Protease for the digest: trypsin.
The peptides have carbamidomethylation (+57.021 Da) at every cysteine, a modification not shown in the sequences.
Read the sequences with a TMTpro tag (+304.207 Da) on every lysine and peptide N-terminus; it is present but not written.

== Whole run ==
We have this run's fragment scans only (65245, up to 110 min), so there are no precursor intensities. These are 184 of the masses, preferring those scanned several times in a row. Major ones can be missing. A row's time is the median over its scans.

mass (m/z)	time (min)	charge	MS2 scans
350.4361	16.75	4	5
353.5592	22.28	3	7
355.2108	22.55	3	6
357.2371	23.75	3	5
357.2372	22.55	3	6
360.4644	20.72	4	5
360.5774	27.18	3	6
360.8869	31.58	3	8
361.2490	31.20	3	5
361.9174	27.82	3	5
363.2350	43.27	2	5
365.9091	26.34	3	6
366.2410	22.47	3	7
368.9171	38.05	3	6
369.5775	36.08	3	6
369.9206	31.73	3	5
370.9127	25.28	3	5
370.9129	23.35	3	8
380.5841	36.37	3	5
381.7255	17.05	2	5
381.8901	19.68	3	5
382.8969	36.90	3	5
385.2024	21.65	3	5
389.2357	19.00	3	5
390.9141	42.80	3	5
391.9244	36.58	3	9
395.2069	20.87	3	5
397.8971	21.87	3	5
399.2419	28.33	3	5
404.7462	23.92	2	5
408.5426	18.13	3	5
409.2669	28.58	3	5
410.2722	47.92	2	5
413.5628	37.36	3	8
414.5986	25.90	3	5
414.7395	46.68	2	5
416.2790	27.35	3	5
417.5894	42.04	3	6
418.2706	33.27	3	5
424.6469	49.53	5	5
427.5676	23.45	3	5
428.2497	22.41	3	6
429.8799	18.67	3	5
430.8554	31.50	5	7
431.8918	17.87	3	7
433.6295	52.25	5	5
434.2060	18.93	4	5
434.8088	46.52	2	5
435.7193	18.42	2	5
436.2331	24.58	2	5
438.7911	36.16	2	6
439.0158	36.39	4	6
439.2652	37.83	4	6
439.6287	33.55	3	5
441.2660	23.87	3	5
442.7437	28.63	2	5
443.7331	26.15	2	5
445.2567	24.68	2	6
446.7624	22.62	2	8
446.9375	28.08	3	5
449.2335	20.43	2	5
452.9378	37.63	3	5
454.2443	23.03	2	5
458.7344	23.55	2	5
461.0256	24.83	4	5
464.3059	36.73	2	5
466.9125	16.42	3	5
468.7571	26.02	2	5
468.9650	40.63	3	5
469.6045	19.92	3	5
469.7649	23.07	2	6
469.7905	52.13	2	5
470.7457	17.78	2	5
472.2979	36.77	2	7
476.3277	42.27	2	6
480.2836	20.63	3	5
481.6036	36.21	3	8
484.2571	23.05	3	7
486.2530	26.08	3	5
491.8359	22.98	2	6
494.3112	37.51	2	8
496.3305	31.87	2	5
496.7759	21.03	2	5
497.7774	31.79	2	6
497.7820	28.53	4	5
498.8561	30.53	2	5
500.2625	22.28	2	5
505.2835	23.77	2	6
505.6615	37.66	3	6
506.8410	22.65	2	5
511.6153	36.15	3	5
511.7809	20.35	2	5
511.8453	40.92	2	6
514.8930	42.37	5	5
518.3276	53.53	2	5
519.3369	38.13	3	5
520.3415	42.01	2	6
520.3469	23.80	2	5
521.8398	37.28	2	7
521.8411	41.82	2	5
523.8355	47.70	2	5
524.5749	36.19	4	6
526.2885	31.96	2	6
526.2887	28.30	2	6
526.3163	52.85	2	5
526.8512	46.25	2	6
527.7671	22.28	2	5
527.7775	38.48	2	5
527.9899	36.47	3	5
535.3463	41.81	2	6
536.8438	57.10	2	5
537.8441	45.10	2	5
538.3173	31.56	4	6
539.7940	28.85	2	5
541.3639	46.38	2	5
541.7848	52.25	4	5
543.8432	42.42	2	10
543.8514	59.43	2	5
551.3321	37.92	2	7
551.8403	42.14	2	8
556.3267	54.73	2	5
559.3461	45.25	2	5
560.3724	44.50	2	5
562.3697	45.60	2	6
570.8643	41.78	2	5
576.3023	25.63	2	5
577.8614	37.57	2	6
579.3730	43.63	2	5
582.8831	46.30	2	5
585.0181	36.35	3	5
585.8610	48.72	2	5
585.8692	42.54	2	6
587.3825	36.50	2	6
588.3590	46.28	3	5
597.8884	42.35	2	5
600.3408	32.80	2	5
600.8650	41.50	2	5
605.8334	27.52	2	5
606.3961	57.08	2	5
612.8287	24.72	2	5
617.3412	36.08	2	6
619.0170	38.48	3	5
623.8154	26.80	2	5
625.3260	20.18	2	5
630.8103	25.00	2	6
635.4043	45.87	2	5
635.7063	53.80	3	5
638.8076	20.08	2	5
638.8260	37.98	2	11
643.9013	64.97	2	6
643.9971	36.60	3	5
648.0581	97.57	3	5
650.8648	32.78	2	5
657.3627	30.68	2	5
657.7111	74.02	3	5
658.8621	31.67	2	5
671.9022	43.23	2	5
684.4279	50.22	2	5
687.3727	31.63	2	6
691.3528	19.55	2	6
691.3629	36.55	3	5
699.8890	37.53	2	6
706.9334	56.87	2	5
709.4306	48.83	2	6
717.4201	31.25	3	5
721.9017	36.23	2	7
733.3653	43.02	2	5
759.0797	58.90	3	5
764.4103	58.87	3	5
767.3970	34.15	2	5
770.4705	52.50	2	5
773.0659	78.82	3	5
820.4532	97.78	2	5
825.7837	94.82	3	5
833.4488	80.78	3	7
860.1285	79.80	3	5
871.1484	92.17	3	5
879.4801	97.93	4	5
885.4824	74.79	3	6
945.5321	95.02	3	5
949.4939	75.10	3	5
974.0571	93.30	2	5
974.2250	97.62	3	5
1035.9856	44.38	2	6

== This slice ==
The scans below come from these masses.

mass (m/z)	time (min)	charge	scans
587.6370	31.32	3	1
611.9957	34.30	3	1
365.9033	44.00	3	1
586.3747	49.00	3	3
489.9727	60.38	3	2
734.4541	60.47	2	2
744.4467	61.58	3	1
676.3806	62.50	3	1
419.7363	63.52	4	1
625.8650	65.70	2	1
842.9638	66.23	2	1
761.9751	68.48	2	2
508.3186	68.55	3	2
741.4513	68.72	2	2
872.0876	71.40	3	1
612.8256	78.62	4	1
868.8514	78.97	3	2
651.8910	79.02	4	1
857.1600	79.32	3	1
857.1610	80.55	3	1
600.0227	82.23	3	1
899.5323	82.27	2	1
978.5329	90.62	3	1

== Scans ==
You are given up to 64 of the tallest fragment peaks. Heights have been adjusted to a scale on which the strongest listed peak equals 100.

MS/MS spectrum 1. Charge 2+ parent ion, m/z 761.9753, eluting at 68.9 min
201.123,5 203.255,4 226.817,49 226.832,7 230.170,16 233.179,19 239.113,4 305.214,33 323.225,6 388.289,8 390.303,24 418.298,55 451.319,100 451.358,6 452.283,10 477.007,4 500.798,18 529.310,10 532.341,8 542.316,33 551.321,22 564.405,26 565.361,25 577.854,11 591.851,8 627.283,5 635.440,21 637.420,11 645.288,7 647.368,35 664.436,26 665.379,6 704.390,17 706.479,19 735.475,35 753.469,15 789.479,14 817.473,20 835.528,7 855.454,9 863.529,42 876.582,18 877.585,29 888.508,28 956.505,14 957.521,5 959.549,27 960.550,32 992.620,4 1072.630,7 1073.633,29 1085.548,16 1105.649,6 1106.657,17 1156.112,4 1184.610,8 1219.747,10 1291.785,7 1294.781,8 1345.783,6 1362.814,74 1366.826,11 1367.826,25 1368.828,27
First choice: INDGLAAIK, very strong
What each peak is: 305.214 cleaved tag, 390.303 a1, 418.298 b1, 451.319 y1, 532.341 b2, 564.405 y2, 635.440 y3, 647.368 b3, 704.390 b4, 706.479 y4, 753.469 precursor-NH3²⁺, 789.479 a5, 817.473 b5, 876.582 y6, 888.508 b6, 959.549 b7, 960.550 b7 iso1, 1072.630 b8, 1105.649 y8

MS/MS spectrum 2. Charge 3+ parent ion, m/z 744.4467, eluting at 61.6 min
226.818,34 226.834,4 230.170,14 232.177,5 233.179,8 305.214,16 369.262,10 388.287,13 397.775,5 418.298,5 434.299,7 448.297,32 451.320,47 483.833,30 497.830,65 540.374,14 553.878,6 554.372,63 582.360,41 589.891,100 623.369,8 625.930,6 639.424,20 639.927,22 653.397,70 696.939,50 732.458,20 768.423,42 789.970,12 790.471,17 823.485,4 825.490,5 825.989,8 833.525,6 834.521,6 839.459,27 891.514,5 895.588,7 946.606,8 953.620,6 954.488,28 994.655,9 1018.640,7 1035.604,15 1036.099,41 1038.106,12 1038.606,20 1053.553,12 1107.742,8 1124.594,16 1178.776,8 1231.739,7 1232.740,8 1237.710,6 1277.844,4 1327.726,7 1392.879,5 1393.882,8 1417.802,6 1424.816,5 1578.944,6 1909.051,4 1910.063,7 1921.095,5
First choice: KGTVIAVDAN[+0.9840]AMK, very strong
What each peak is: 305.214 cleaved tag, 369.262 b1²⁺, 397.775 b2²⁺, 448.297 b3²⁺, 451.320 y1, 497.830 b4²⁺, 554.372 b5²⁺, 582.360 y2, 589.891 b6²⁺, 639.424 b7²⁺, 639.927 b7²⁺ iso1, 653.397 y3, 696.939 b8²⁺, 732.458 b9²⁺, 768.423 y4, 789.970 b10²⁺, 790.471 b10²⁺ iso1, 825.490 b11²⁺, 825.989 b11²⁺ iso1, 839.459 y5, 895.588 b3, 954.488 y6, 994.655 b4, 1053.553 y7, 1107.742 b5, 1124.594 y8, 1178.776 b6, 1277.844 b7, 1392.879 b8, 1393.882 b8 iso1, 1578.944 b10

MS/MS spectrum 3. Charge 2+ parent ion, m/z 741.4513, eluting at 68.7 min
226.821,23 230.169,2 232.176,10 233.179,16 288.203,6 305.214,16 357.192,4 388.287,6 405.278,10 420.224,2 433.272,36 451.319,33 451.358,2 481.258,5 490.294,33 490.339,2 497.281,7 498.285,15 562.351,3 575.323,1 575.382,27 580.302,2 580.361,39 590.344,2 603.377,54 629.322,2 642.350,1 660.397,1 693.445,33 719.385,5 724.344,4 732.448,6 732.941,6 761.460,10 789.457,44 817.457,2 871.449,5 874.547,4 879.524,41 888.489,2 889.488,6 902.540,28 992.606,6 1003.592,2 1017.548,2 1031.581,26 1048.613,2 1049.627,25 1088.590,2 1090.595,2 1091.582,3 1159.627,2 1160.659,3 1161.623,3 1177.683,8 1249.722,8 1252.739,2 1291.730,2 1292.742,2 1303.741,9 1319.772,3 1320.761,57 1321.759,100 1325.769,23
First choice: QGIWIEK, very strong
What each peak is: 305.214 cleaved tag, 357.192 internal GIW, 405.278 a1, 433.272 b1, 451.319 y1, 490.294 b2, 562.351 y2-H2O, 575.382 a3, 580.361 y2, 603.377 b3, 693.445 y3, 732.448 precursor-H2O²⁺, 732.941 precursor-NH3²⁺, 761.460 a4, 789.457 b4, 874.547 a5, 879.524 y4, 902.540 b5, 992.606 y5, 1003.592 a6, 1031.581 b6, 1049.627 y6

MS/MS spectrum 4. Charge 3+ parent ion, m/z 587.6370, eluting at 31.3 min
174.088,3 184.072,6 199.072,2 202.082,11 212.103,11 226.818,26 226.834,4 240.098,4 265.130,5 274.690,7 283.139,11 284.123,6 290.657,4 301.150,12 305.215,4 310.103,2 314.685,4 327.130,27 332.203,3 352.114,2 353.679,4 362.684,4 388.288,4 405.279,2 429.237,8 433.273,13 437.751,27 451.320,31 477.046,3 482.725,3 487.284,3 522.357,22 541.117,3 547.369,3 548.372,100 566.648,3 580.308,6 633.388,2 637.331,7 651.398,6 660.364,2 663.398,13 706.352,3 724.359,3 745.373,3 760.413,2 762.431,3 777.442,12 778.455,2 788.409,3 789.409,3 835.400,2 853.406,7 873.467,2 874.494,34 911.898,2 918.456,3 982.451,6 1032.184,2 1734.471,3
First choice: QM[+15.9949]GSEEQEAK, very strong
What each peak is: 305.215 cleaved tag, 405.279 a1, 433.273 b1, 451.320 y1, 522.357 y2, 580.308 b2, 633.388 y3-H2O, 637.331 b3, 651.398 y3, 660.364 b4-CH4SO, 706.352 b4-H2O, 724.359 b4, 762.431 y4-NH3, 789.409 b5-CH4SO, 835.400 b5-H2O, 853.406 b5, 982.451 b6

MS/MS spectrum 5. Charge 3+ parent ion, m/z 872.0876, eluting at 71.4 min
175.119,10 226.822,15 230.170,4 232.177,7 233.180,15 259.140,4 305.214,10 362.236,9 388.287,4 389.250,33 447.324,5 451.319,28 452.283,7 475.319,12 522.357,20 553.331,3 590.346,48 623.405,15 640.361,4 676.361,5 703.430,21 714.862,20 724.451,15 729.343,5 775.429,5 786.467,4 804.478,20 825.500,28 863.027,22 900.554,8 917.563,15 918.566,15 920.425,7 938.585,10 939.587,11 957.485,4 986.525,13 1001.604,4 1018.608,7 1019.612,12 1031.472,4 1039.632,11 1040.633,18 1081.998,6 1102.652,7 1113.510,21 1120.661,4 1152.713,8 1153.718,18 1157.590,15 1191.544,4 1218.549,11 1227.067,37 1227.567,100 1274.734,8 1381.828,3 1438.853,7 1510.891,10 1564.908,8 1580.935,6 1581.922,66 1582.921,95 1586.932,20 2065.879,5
First choice: FTSWMGGDRDGNPNVTADITR, strong
What each peak is: 175.119 y1, 259.140 y2-NH3, 305.214 cleaved tag, 389.250 y3, 452.283 b1, 553.331 b2, 640.361 b3, 676.361 y6, 714.862 y13²⁺, 729.343 b10²⁺, 775.429 y7, 920.425 b14²⁺, 957.485 b5, 986.525 y9, 1031.472 y19²⁺, 1081.998 y20²⁺, 1113.510 b18²⁺, 1157.590 y11
Likely also present: GLDITITTTAK [z=2] - 451.319 y1, 475.319 b2, 522.357 y2, 590.346 b3, 623.405 y3, 703.430 b4, 724.451 y4, 804.478 b5, 825.500 y5, 917.563 b6, 938.585 y6, 1018.608 b7, 1039.632 y7, 1152.713 y8

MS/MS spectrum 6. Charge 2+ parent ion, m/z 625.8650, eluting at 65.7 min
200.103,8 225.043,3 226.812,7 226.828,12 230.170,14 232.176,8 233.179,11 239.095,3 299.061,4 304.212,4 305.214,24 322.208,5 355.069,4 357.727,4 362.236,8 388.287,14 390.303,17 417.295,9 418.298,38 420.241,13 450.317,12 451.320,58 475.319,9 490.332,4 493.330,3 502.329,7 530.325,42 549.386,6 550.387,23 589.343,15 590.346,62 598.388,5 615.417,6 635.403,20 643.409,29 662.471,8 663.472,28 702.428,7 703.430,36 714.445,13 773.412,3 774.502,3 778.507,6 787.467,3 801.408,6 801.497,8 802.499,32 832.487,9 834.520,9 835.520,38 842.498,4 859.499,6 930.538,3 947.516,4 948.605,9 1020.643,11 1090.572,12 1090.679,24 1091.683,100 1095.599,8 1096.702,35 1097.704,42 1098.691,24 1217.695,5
First choice: none found

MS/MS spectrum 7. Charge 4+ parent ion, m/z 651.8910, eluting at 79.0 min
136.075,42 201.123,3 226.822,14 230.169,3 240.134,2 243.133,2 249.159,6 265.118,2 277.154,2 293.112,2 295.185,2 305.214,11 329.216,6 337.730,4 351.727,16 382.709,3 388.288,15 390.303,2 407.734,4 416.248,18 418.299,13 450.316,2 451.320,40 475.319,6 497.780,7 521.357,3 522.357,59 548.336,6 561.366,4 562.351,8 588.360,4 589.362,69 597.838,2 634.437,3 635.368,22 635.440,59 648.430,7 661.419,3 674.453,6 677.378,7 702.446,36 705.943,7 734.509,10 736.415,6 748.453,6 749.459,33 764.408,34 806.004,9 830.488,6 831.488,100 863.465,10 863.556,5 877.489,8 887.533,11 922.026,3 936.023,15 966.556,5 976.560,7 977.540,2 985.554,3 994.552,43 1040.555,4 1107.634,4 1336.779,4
First choice: IGNIEYISDKEVLAK, very strong
What each peak is: 136.075 Imm-Y, 201.123 internal IS, 243.133 internal IE, 249.159 internal YI-CO, 265.118 internal EY-CO, 277.154 internal YI, 293.112 internal EY, 305.214 cleaved tag, 390.303 a1, 418.299 b1, 451.320 y1, 475.319 b2, 522.357 y2, 548.336 internal DK, 561.366 a3, 562.351 internal KE, 589.362 b3, 635.368 internal SDK, 635.440 y3, 648.430 y6²⁺, 661.419 internal KEV, 674.453 a4, 677.378 internal DKE, 702.446 b4, 705.943 y7²⁺, 734.509 y4, 748.453 internal ISDK, 749.459 y8²⁺, 764.408 internal SDKE, 806.004 y9²⁺, 831.488 b5, 863.556 y5, 887.533 y10²⁺, 936.023 b11²⁺, 966.556 a6, 985.554 b12²⁺, 994.552 b6, 1107.634 b7

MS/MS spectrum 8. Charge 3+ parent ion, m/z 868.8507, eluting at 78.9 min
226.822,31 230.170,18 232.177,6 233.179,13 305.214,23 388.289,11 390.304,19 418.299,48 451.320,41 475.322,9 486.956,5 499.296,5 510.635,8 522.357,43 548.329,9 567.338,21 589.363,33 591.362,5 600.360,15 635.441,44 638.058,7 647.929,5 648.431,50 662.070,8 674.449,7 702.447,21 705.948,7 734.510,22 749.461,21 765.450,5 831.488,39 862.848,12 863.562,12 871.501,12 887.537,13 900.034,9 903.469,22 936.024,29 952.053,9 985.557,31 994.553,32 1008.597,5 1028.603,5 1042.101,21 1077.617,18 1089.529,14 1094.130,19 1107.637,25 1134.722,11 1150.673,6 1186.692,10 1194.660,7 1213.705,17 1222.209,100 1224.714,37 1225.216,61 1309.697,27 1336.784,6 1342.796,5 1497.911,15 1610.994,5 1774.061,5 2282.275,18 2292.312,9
Same neutral mass as scan 7, at another charge and at about the same time. Recurring here: scan 7's y1, y2, y3, y4, y6²⁺, y7²⁺, y8²⁺ and y10²⁺.
First choice: IGNIEYISDKEVLAK, very strong
What each peak is: 305.214 cleaved tag, 390.304 a1, 418.299 b1, 451.320 y1, 475.322 b2, 522.357 y2, 589.363 b3, 635.441 y3, 648.431 y6²⁺, 674.449 a4, 702.447 b4, 705.948 y7²⁺, 734.510 y4, 749.461 y8²⁺, 831.488 b5, 862.848 precursor-H2O³⁺, 871.501 b10²⁺, 887.537 y10²⁺, 936.024 b11²⁺, 952.053 y11²⁺, 985.557 b12²⁺, 994.553 b6, 1008.597 y12²⁺, 1042.101 b13²⁺, 1077.617 b14²⁺, 1094.130 y14²⁺, 1107.637 b7, 1194.660 b8, 1309.697 b9, 1497.911 y8, 1610.994 y9, 1774.061 y10

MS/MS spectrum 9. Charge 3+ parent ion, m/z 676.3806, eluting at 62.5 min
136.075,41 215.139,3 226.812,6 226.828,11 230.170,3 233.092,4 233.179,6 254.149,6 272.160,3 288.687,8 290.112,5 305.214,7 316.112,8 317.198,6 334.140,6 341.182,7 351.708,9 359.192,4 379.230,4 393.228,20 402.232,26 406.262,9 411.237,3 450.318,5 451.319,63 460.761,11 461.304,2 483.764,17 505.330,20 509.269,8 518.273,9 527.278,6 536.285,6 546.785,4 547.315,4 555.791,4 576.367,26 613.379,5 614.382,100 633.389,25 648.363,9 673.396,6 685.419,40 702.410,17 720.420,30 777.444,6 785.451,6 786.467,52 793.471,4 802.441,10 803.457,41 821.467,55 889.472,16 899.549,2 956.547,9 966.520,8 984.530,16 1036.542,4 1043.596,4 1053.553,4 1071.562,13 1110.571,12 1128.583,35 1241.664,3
First choice: TVAGSTYSGITAYK, very strong
What each peak is: 136.075 Imm-Y, 215.139 internal IT, 254.149 internal GIT-H2O, 272.160 internal GIT, 305.214 cleaved tag, 359.192 internal SGIT, 406.262 b1, 451.319 y1, 505.330 b2, 576.367 b3, 614.382 y2, 633.389 b4, 685.419 y3, 702.410 b5-H2O, 720.420 b5, 786.467 y4, 793.471 a6, 802.441 y13-H2O²⁺, 803.457 b6-H2O, 821.467 b6, 899.549 y5, 966.520 b7-H2O, 984.530 b7, 1043.596 y7, 1053.553 b8-H2O, 1071.562 b8, 1110.571 b9-H2O, 1128.583 b9, 1241.664 b10

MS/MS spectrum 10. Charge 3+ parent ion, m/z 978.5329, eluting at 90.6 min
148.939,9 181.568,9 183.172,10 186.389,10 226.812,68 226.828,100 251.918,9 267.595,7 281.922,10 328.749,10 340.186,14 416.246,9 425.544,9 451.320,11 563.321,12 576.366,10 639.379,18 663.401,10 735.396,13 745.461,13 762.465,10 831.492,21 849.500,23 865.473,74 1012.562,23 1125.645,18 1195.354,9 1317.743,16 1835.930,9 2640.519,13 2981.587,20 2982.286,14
First choice: IASSVSYISQEFPLEIPEGMK, very strong
What each peak is: 340.186 internal PLE, 451.320 y1, 576.366 b3, 639.379 y3, 663.401 b4, 762.465 b5, 831.492 b6-H2O, 849.500 b6, 865.473 y5, 1012.562 b7, 1125.645 b8, 1317.743 y9

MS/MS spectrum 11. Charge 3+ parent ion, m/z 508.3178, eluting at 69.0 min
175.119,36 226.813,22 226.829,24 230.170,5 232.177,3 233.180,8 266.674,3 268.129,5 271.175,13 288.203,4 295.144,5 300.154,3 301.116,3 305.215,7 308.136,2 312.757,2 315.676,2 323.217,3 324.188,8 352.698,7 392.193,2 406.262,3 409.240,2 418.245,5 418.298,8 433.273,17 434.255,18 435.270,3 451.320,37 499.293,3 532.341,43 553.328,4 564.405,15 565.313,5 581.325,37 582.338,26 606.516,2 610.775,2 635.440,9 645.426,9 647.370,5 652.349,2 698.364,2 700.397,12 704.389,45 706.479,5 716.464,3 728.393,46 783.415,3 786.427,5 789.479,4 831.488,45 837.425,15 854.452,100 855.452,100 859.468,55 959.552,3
Same neutral mass as scan 1, in a different charge state and at about the same time. Recurring here: scan 1's b2, b3, b4, b7, y1, y2, y3 and y4.
First choice: INDGLAAIK, very strong
What each peak is: 305.215 cleaved tag, 418.298 b1, 451.320 y1, 532.341 b2, 553.328 y8²⁺, 564.405 y2, 635.440 y3, 647.370 b3, 704.389 b4, 706.479 y4, 959.552 b7

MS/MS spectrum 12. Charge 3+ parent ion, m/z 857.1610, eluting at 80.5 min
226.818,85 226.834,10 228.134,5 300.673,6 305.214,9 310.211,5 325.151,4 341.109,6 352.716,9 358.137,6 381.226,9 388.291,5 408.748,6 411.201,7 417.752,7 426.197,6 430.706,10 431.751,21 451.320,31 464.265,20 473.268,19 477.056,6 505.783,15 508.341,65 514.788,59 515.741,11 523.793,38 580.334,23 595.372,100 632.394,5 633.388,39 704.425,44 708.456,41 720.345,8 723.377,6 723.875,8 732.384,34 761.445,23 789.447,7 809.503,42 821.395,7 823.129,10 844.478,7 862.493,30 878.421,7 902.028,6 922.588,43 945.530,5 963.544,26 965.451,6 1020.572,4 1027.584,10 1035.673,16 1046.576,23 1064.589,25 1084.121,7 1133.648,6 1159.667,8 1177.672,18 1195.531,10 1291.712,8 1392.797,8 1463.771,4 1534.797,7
First choice: GGTLAGTTTLNN[+0.9840]GAILTLSGK, strong
What each peak is: 228.134 internal LN, 305.214 cleaved tag, 358.137 internal NN[+0.9840]GA, 451.320 y1, 508.341 y2, 595.372 y3, 633.388 b4, 704.425 b5, 708.456 y4, 761.445 b6, 809.503 y5, 844.478 b7-H2O, 862.493 b7, 922.588 y6, 945.530 b8-H2O, 963.544 b8, 1035.673 y7, 1046.576 b9-H2O, 1064.589 b9, 1159.667 b10-H2O, 1177.672 b10, 1291.712 b11, 1392.797 y11, 1463.771 b13, 1534.797 b14

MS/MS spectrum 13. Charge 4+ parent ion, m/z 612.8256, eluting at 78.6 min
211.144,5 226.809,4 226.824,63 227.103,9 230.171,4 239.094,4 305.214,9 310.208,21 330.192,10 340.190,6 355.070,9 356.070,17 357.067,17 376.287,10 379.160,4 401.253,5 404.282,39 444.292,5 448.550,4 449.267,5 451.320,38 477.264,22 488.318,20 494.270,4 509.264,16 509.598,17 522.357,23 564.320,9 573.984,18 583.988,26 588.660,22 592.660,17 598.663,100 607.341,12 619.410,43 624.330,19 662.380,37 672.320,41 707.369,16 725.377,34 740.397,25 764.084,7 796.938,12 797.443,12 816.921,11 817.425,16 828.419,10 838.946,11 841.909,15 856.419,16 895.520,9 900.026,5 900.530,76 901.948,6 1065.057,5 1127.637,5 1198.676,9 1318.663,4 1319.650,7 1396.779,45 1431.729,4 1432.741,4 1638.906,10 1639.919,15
First choice: GDFTMIGGTHPIEFPAK, carrying a sodium ion in place of a proton (+21.982 Da) at an undetermined site, strong
What each peak is: 305.214 cleaved tag, 310.208 y3²⁺, 449.267 a2, 451.320 y1, 477.264 b2, 522.357 y2, 564.320 y7²⁺, 619.410 y3, 624.330 b3, 707.369 b4-H2O, 725.377 b4, 740.397 y11²⁺, 796.938 y12²⁺, 797.443 y12²⁺ iso1, 828.419 a5, 841.909 b13²⁺, 856.419 b5, 1127.637 y7

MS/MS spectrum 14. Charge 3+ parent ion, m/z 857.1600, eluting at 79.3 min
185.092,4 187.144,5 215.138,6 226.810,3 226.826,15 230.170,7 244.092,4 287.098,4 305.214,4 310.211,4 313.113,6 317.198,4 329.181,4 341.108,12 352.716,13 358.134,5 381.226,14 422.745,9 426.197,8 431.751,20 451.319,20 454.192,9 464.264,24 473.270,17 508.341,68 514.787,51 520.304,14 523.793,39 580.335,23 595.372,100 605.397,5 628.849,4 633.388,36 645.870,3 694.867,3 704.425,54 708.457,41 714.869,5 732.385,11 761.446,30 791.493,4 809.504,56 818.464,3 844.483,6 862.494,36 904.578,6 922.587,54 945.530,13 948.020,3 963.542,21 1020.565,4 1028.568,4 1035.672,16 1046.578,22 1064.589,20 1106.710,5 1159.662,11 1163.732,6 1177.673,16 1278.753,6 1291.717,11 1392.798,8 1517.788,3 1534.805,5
The same precursor as scan 12. Shared peaks include scan 12's y1, y2, y3, y4, y5, y6, y7 and y11.
First choice: GGTLAGTTTLNN[+0.9840]GAILTLSGK, very strong
What each peak is: 187.144 internal TL-CO, 215.138 internal TL, 244.092 internal N[+0.9840]GA, 287.098 internal NN[+0.9840]G, 305.214 cleaved tag, 329.181 internal TLN, 358.134 internal NN[+0.9840]GA, 451.319 y1, 508.341 y2, 520.304 b3, 595.372 y3, 605.397 a4, 633.388 b4, 704.425 b5, 708.457 y4, 761.446 b6, 791.493 y5-H2O, 809.504 y5, 844.483 b7-H2O, 862.494 b7, 904.578 y6-H2O, 922.587 y6, 945.530 b8-H2O, 963.542 b8, 1035.672 y7, 1046.578 b9-H2O, 1064.589 b9, 1106.710 y8, 1159.662 b10-H2O, 1163.732 y9, 1177.673 b10, 1278.753 y10, 1291.717 b11, 1392.798 y11, 1534.805 b14

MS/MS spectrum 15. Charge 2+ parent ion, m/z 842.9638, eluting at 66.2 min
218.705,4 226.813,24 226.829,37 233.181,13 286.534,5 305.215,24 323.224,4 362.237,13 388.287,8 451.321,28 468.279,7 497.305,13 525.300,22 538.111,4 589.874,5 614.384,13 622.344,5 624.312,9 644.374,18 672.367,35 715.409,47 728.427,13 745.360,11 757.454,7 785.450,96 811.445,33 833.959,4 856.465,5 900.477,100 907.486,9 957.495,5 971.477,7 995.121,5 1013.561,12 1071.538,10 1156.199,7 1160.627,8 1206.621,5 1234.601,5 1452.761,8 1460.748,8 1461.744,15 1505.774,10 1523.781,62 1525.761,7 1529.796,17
First choice: GYFIN[+0.9840]GNYK, strong
What each peak is: 305.215 cleaved tag, 362.237 b1, 451.321 y1, 497.305 a2, 525.300 b2, 614.384 y2, 644.374 a3, 672.367 b3, 728.427 y3, 757.454 a4, 785.450 b4, 833.959 precursor-H2O²⁺, 900.477 b5, 957.495 b6, 1013.561 y6, 1071.538 b7, 1160.627 y7, 1234.601 b8

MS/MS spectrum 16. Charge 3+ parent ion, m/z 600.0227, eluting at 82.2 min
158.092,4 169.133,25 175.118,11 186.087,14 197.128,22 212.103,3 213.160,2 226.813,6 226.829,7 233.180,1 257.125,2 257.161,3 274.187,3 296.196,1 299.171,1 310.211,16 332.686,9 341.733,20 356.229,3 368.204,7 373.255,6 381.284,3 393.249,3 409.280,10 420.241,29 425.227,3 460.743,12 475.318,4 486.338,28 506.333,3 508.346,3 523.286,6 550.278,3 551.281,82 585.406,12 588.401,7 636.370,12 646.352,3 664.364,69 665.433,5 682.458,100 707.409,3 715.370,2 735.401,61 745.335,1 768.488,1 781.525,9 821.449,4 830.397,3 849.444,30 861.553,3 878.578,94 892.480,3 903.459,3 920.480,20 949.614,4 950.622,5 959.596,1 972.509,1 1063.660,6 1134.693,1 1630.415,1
First choice: DMIANAPVPVIVVR, very strong
What each peak is: 158.092 y1-NH3, 169.133 internal PV-CO, 175.118 y1, 186.087 internal AN, 197.128 internal PV, 213.160 internal VI, 257.125 internal ANA, 257.161 y2-NH3, 274.187 y2, 296.196 internal VPV, 299.171 internal IAN, 310.211 internal PVI, 341.733 y6²⁺, 356.229 y3-NH3, 373.255 y3, 393.249 internal PVPV, 409.280 internal VPVI, 420.241 b1, 486.338 y4, 506.333 internal PVPVI, 508.346 internal PVIVV, 523.286 a2, 551.281 b2, 585.406 y5, 636.370 a3, 646.352 b3-H2O, 664.364 b3, 665.433 y6-NH3, 682.458 y6, 707.409 a4, 735.401 b4, 781.525 y7, 821.449 a5, 849.444 b5, 861.553 y8-NH3, 878.578 y8, 892.480 a6, 903.459 b6-NH3, 920.480 b6, 949.614 y9, 1063.660 y10, 1134.693 y11

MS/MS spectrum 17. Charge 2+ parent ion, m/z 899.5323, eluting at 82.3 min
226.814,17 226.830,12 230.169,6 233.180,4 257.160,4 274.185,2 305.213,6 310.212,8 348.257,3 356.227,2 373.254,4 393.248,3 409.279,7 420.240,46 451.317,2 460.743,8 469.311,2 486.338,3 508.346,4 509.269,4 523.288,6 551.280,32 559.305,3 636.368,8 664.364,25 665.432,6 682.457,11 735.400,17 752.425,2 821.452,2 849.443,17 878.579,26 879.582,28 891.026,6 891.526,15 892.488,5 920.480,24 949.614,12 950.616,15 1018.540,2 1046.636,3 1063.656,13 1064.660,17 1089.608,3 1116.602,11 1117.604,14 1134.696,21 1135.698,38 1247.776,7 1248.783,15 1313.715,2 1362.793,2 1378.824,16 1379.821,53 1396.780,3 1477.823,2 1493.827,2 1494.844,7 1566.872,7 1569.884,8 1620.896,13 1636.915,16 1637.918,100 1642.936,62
The same neutral mass as scan 16, at another charge and at about the same time. Recurring here: that scan's y2, y3, y4, y6, y8, y9, y10 and y11.
First choice: DMIANAPVPVIVVR, very strong
What each peak is: 257.160 y2-NH3, 274.185 y2, 305.213 cleaved tag, 310.212 internal PVI, 356.227 y3-NH3, 373.254 y3, 393.248 internal PVPV, 409.279 internal VPVI, 420.240 b1, 469.311 y4-NH3, 486.338 y4, 508.346 internal PVIVV, 523.288 a2, 551.280 b2, 636.368 a3, 664.364 b3, 665.432 y6-NH3, 682.457 y6, 735.400 b4, 821.452 a5, 849.443 b5, 878.579 y8, 879.582 y8 iso1, 892.488 a6, 920.480 b6, 949.614 y9, 1046.636 y10-NH3, 1063.656 y10, 1064.660 y10 iso1, 1116.602 b8, 1117.604 b8 iso1, 1134.696 y11, 1247.776 y12, 1378.824 y13

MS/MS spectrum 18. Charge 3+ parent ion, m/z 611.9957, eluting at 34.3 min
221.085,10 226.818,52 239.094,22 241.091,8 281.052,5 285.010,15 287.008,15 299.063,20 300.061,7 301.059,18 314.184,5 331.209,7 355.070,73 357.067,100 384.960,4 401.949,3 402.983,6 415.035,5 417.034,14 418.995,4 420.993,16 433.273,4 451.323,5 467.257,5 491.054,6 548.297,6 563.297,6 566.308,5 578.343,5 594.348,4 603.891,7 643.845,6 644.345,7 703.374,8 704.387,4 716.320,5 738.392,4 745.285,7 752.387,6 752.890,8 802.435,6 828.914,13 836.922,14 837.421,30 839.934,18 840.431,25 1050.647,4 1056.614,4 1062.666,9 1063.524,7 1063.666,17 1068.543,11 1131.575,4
First choice: QDRQEAVATAEVGR, strong
What each peak is: 314.184 y3-NH3, 331.209 y3, 433.273 b1, 548.297 b2, 566.308 b7²⁺, 643.845 y12²⁺, 644.345 y12²⁺ iso1, 703.374 y7, 752.387 b11²⁺, 752.890 b11²⁺ iso1, 802.435 y8

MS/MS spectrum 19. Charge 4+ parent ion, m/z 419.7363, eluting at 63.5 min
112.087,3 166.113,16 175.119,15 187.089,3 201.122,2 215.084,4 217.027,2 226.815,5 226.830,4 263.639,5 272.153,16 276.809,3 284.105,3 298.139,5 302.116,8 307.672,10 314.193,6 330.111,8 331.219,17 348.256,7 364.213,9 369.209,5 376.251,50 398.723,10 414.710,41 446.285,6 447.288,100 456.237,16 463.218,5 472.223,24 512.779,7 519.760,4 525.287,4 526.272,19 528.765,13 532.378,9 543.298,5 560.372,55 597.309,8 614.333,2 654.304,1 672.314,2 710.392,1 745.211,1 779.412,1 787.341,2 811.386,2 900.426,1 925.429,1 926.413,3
First choice: AALIDCLAPDRR as its M+1 isotope, very strong
What each peak is: 112.087 Imm-R-NH3, 166.113 y2²⁺, 175.119 y1, 263.639 y4-NH3²⁺, 272.153 y4²⁺, 307.672 y5²⁺, 314.193 y2-NH3, 331.219 y2, 348.256 a1, 364.213 y6²⁺, 376.251 b1, 447.288 b2, 525.287 y4-H2O, 526.272 y4-NH3, 532.378 a3, 543.298 y4, 560.372 b3, 597.309 y5-NH3, 614.333 y5, 710.392 y6-NH3

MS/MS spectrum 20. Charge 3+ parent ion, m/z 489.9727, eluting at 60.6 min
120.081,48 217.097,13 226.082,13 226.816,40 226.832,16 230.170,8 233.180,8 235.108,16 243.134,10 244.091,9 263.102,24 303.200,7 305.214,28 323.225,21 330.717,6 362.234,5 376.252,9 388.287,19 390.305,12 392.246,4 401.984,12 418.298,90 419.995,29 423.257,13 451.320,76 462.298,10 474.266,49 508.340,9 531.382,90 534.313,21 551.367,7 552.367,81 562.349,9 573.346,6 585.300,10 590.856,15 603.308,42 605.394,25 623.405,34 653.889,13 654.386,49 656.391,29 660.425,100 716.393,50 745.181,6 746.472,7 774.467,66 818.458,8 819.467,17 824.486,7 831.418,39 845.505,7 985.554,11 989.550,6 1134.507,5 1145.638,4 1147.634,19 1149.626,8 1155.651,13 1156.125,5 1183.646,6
First choice: LLENAATK, very strong
What each peak is: 226.082 internal EN-H2O, 243.134 internal LE, 244.091 internal EN, 303.200 y3-H2O²⁺, 305.214 cleaved tag, 390.305 a1, 418.298 b1, 451.320 y1, 531.382 b2, 552.367 y2, 605.394 y3-H2O, 623.405 y3, 660.425 b3, 746.472 a4, 774.467 b4, 845.505 b5

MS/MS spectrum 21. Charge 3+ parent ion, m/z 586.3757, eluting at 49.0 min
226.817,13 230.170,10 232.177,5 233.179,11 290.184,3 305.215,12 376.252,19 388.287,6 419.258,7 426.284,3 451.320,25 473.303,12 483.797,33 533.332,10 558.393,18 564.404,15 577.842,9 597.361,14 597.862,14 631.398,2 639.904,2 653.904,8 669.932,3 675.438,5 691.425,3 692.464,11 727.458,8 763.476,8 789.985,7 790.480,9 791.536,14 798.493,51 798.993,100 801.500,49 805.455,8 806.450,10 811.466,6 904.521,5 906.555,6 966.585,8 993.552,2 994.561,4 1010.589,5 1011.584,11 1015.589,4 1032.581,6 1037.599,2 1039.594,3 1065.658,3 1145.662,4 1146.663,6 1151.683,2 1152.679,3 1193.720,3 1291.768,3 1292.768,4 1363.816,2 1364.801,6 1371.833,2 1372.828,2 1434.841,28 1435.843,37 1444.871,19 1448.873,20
First choice: NKDVQLK, very strong
What each peak is: 305.215 cleaved tag, 419.258 b1, 426.284 b2²⁺, 451.320 y1, 483.797 b3²⁺, 533.332 b4²⁺, 564.404 y2, 597.361 b5²⁺, 597.862 b5²⁺ iso1, 653.904 b6²⁺, 669.932 y6²⁺, 675.438 y3-NH3, 692.464 y3, 791.536 y4, 906.555 y5, 966.585 b3, 1065.658 b4, 1193.720 b5

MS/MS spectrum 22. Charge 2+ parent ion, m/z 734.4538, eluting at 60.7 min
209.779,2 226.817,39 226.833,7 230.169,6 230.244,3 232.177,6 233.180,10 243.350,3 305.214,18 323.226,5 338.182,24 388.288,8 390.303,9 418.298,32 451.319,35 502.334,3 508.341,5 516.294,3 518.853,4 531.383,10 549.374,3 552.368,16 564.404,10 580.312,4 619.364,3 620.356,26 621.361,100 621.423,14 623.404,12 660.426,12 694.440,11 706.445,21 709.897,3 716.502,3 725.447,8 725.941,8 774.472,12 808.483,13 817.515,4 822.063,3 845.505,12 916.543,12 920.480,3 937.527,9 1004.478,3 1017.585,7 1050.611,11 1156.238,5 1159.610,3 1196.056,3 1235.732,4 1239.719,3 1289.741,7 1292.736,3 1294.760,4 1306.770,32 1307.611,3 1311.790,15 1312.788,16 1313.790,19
Same neutral mass as scan 20, in a different charge state and at about the same time. Shared peaks include scan 20's b1, b2, b3, b4, b5, y1, y2 and y3.
First choice: LLENAATK, very strong
What each peak is: 305.214 cleaved tag, 390.303 a1, 418.298 b1, 451.319 y1, 531.383 b2, 552.368 y2, 623.404 y3, 660.426 b3, 694.440 y4, 725.447 precursor-H2O²⁺, 725.941 precursor-NH3²⁺, 774.472 b4, 808.483 y5, 817.515 a5, 845.505 b5, 916.543 b6, 937.527 y6, 1017.585 b7, 1050.611 y7

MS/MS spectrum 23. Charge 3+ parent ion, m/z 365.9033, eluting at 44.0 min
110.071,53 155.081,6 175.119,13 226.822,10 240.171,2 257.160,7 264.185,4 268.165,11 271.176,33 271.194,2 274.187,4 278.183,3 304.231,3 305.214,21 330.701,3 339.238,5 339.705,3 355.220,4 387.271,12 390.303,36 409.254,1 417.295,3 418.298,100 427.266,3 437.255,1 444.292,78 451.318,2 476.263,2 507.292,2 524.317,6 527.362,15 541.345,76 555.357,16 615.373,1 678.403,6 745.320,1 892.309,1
First choice: LHPGLVR, very strong
What each peak is: 110.071 Imm-H, 155.081 internal PG, 175.119 y1, 257.160 y2-NH3, 268.165 internal PGL, 271.176 y5²⁺, 274.187 y2, 278.183 b2²⁺, 305.214 cleaved tag, 339.705 y6²⁺, 355.220 b4²⁺, 387.271 y3, 390.303 a1, 418.298 b1, 427.266 y4-NH3, 444.292 y4, 524.317 y5-NH3, 527.362 a2, 541.345 y5, 555.357 b2, 678.403 y6

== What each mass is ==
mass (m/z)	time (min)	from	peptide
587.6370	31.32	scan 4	QM[+15.9949]GSEEQEAK
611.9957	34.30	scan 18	QDRQEAVATAEVGR
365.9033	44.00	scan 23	LHPGLVR
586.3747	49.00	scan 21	NKDVQLK
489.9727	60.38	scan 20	LLENAATK
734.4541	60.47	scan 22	LLENAATK
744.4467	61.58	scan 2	KGTVIAVDAN[+0.9840]AMK
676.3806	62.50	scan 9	TVAGSTYSGITAYK
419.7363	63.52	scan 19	AALIDCLAPDRR as its M+1 isotope
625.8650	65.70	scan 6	no label
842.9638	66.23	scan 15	GYFIN[+0.9840]GNYK
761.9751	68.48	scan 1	INDGLAAIK
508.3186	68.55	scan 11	INDGLAAIK
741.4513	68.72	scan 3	QGIWIEK
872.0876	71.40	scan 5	FTSWMGGDRDGNPNVTADITR
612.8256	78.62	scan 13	GDFTMIGGTHPIEFPAK plus a sodium ion in place of a proton (+21.982 Da), site not determined
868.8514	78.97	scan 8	IGNIEYISDKEVLAK
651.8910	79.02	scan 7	IGNIEYISDKEVLAK
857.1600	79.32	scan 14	GGTLAGTTTLNN[+0.9840]GAILTLSGK
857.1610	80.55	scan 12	GGTLAGTTTLNN[+0.9840]GAILTLSGK
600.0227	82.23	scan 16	DMIANAPVPVIVVR
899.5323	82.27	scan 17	DMIANAPVPVIVVR
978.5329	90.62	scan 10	IASSVSYISQEFPLEIPEGMK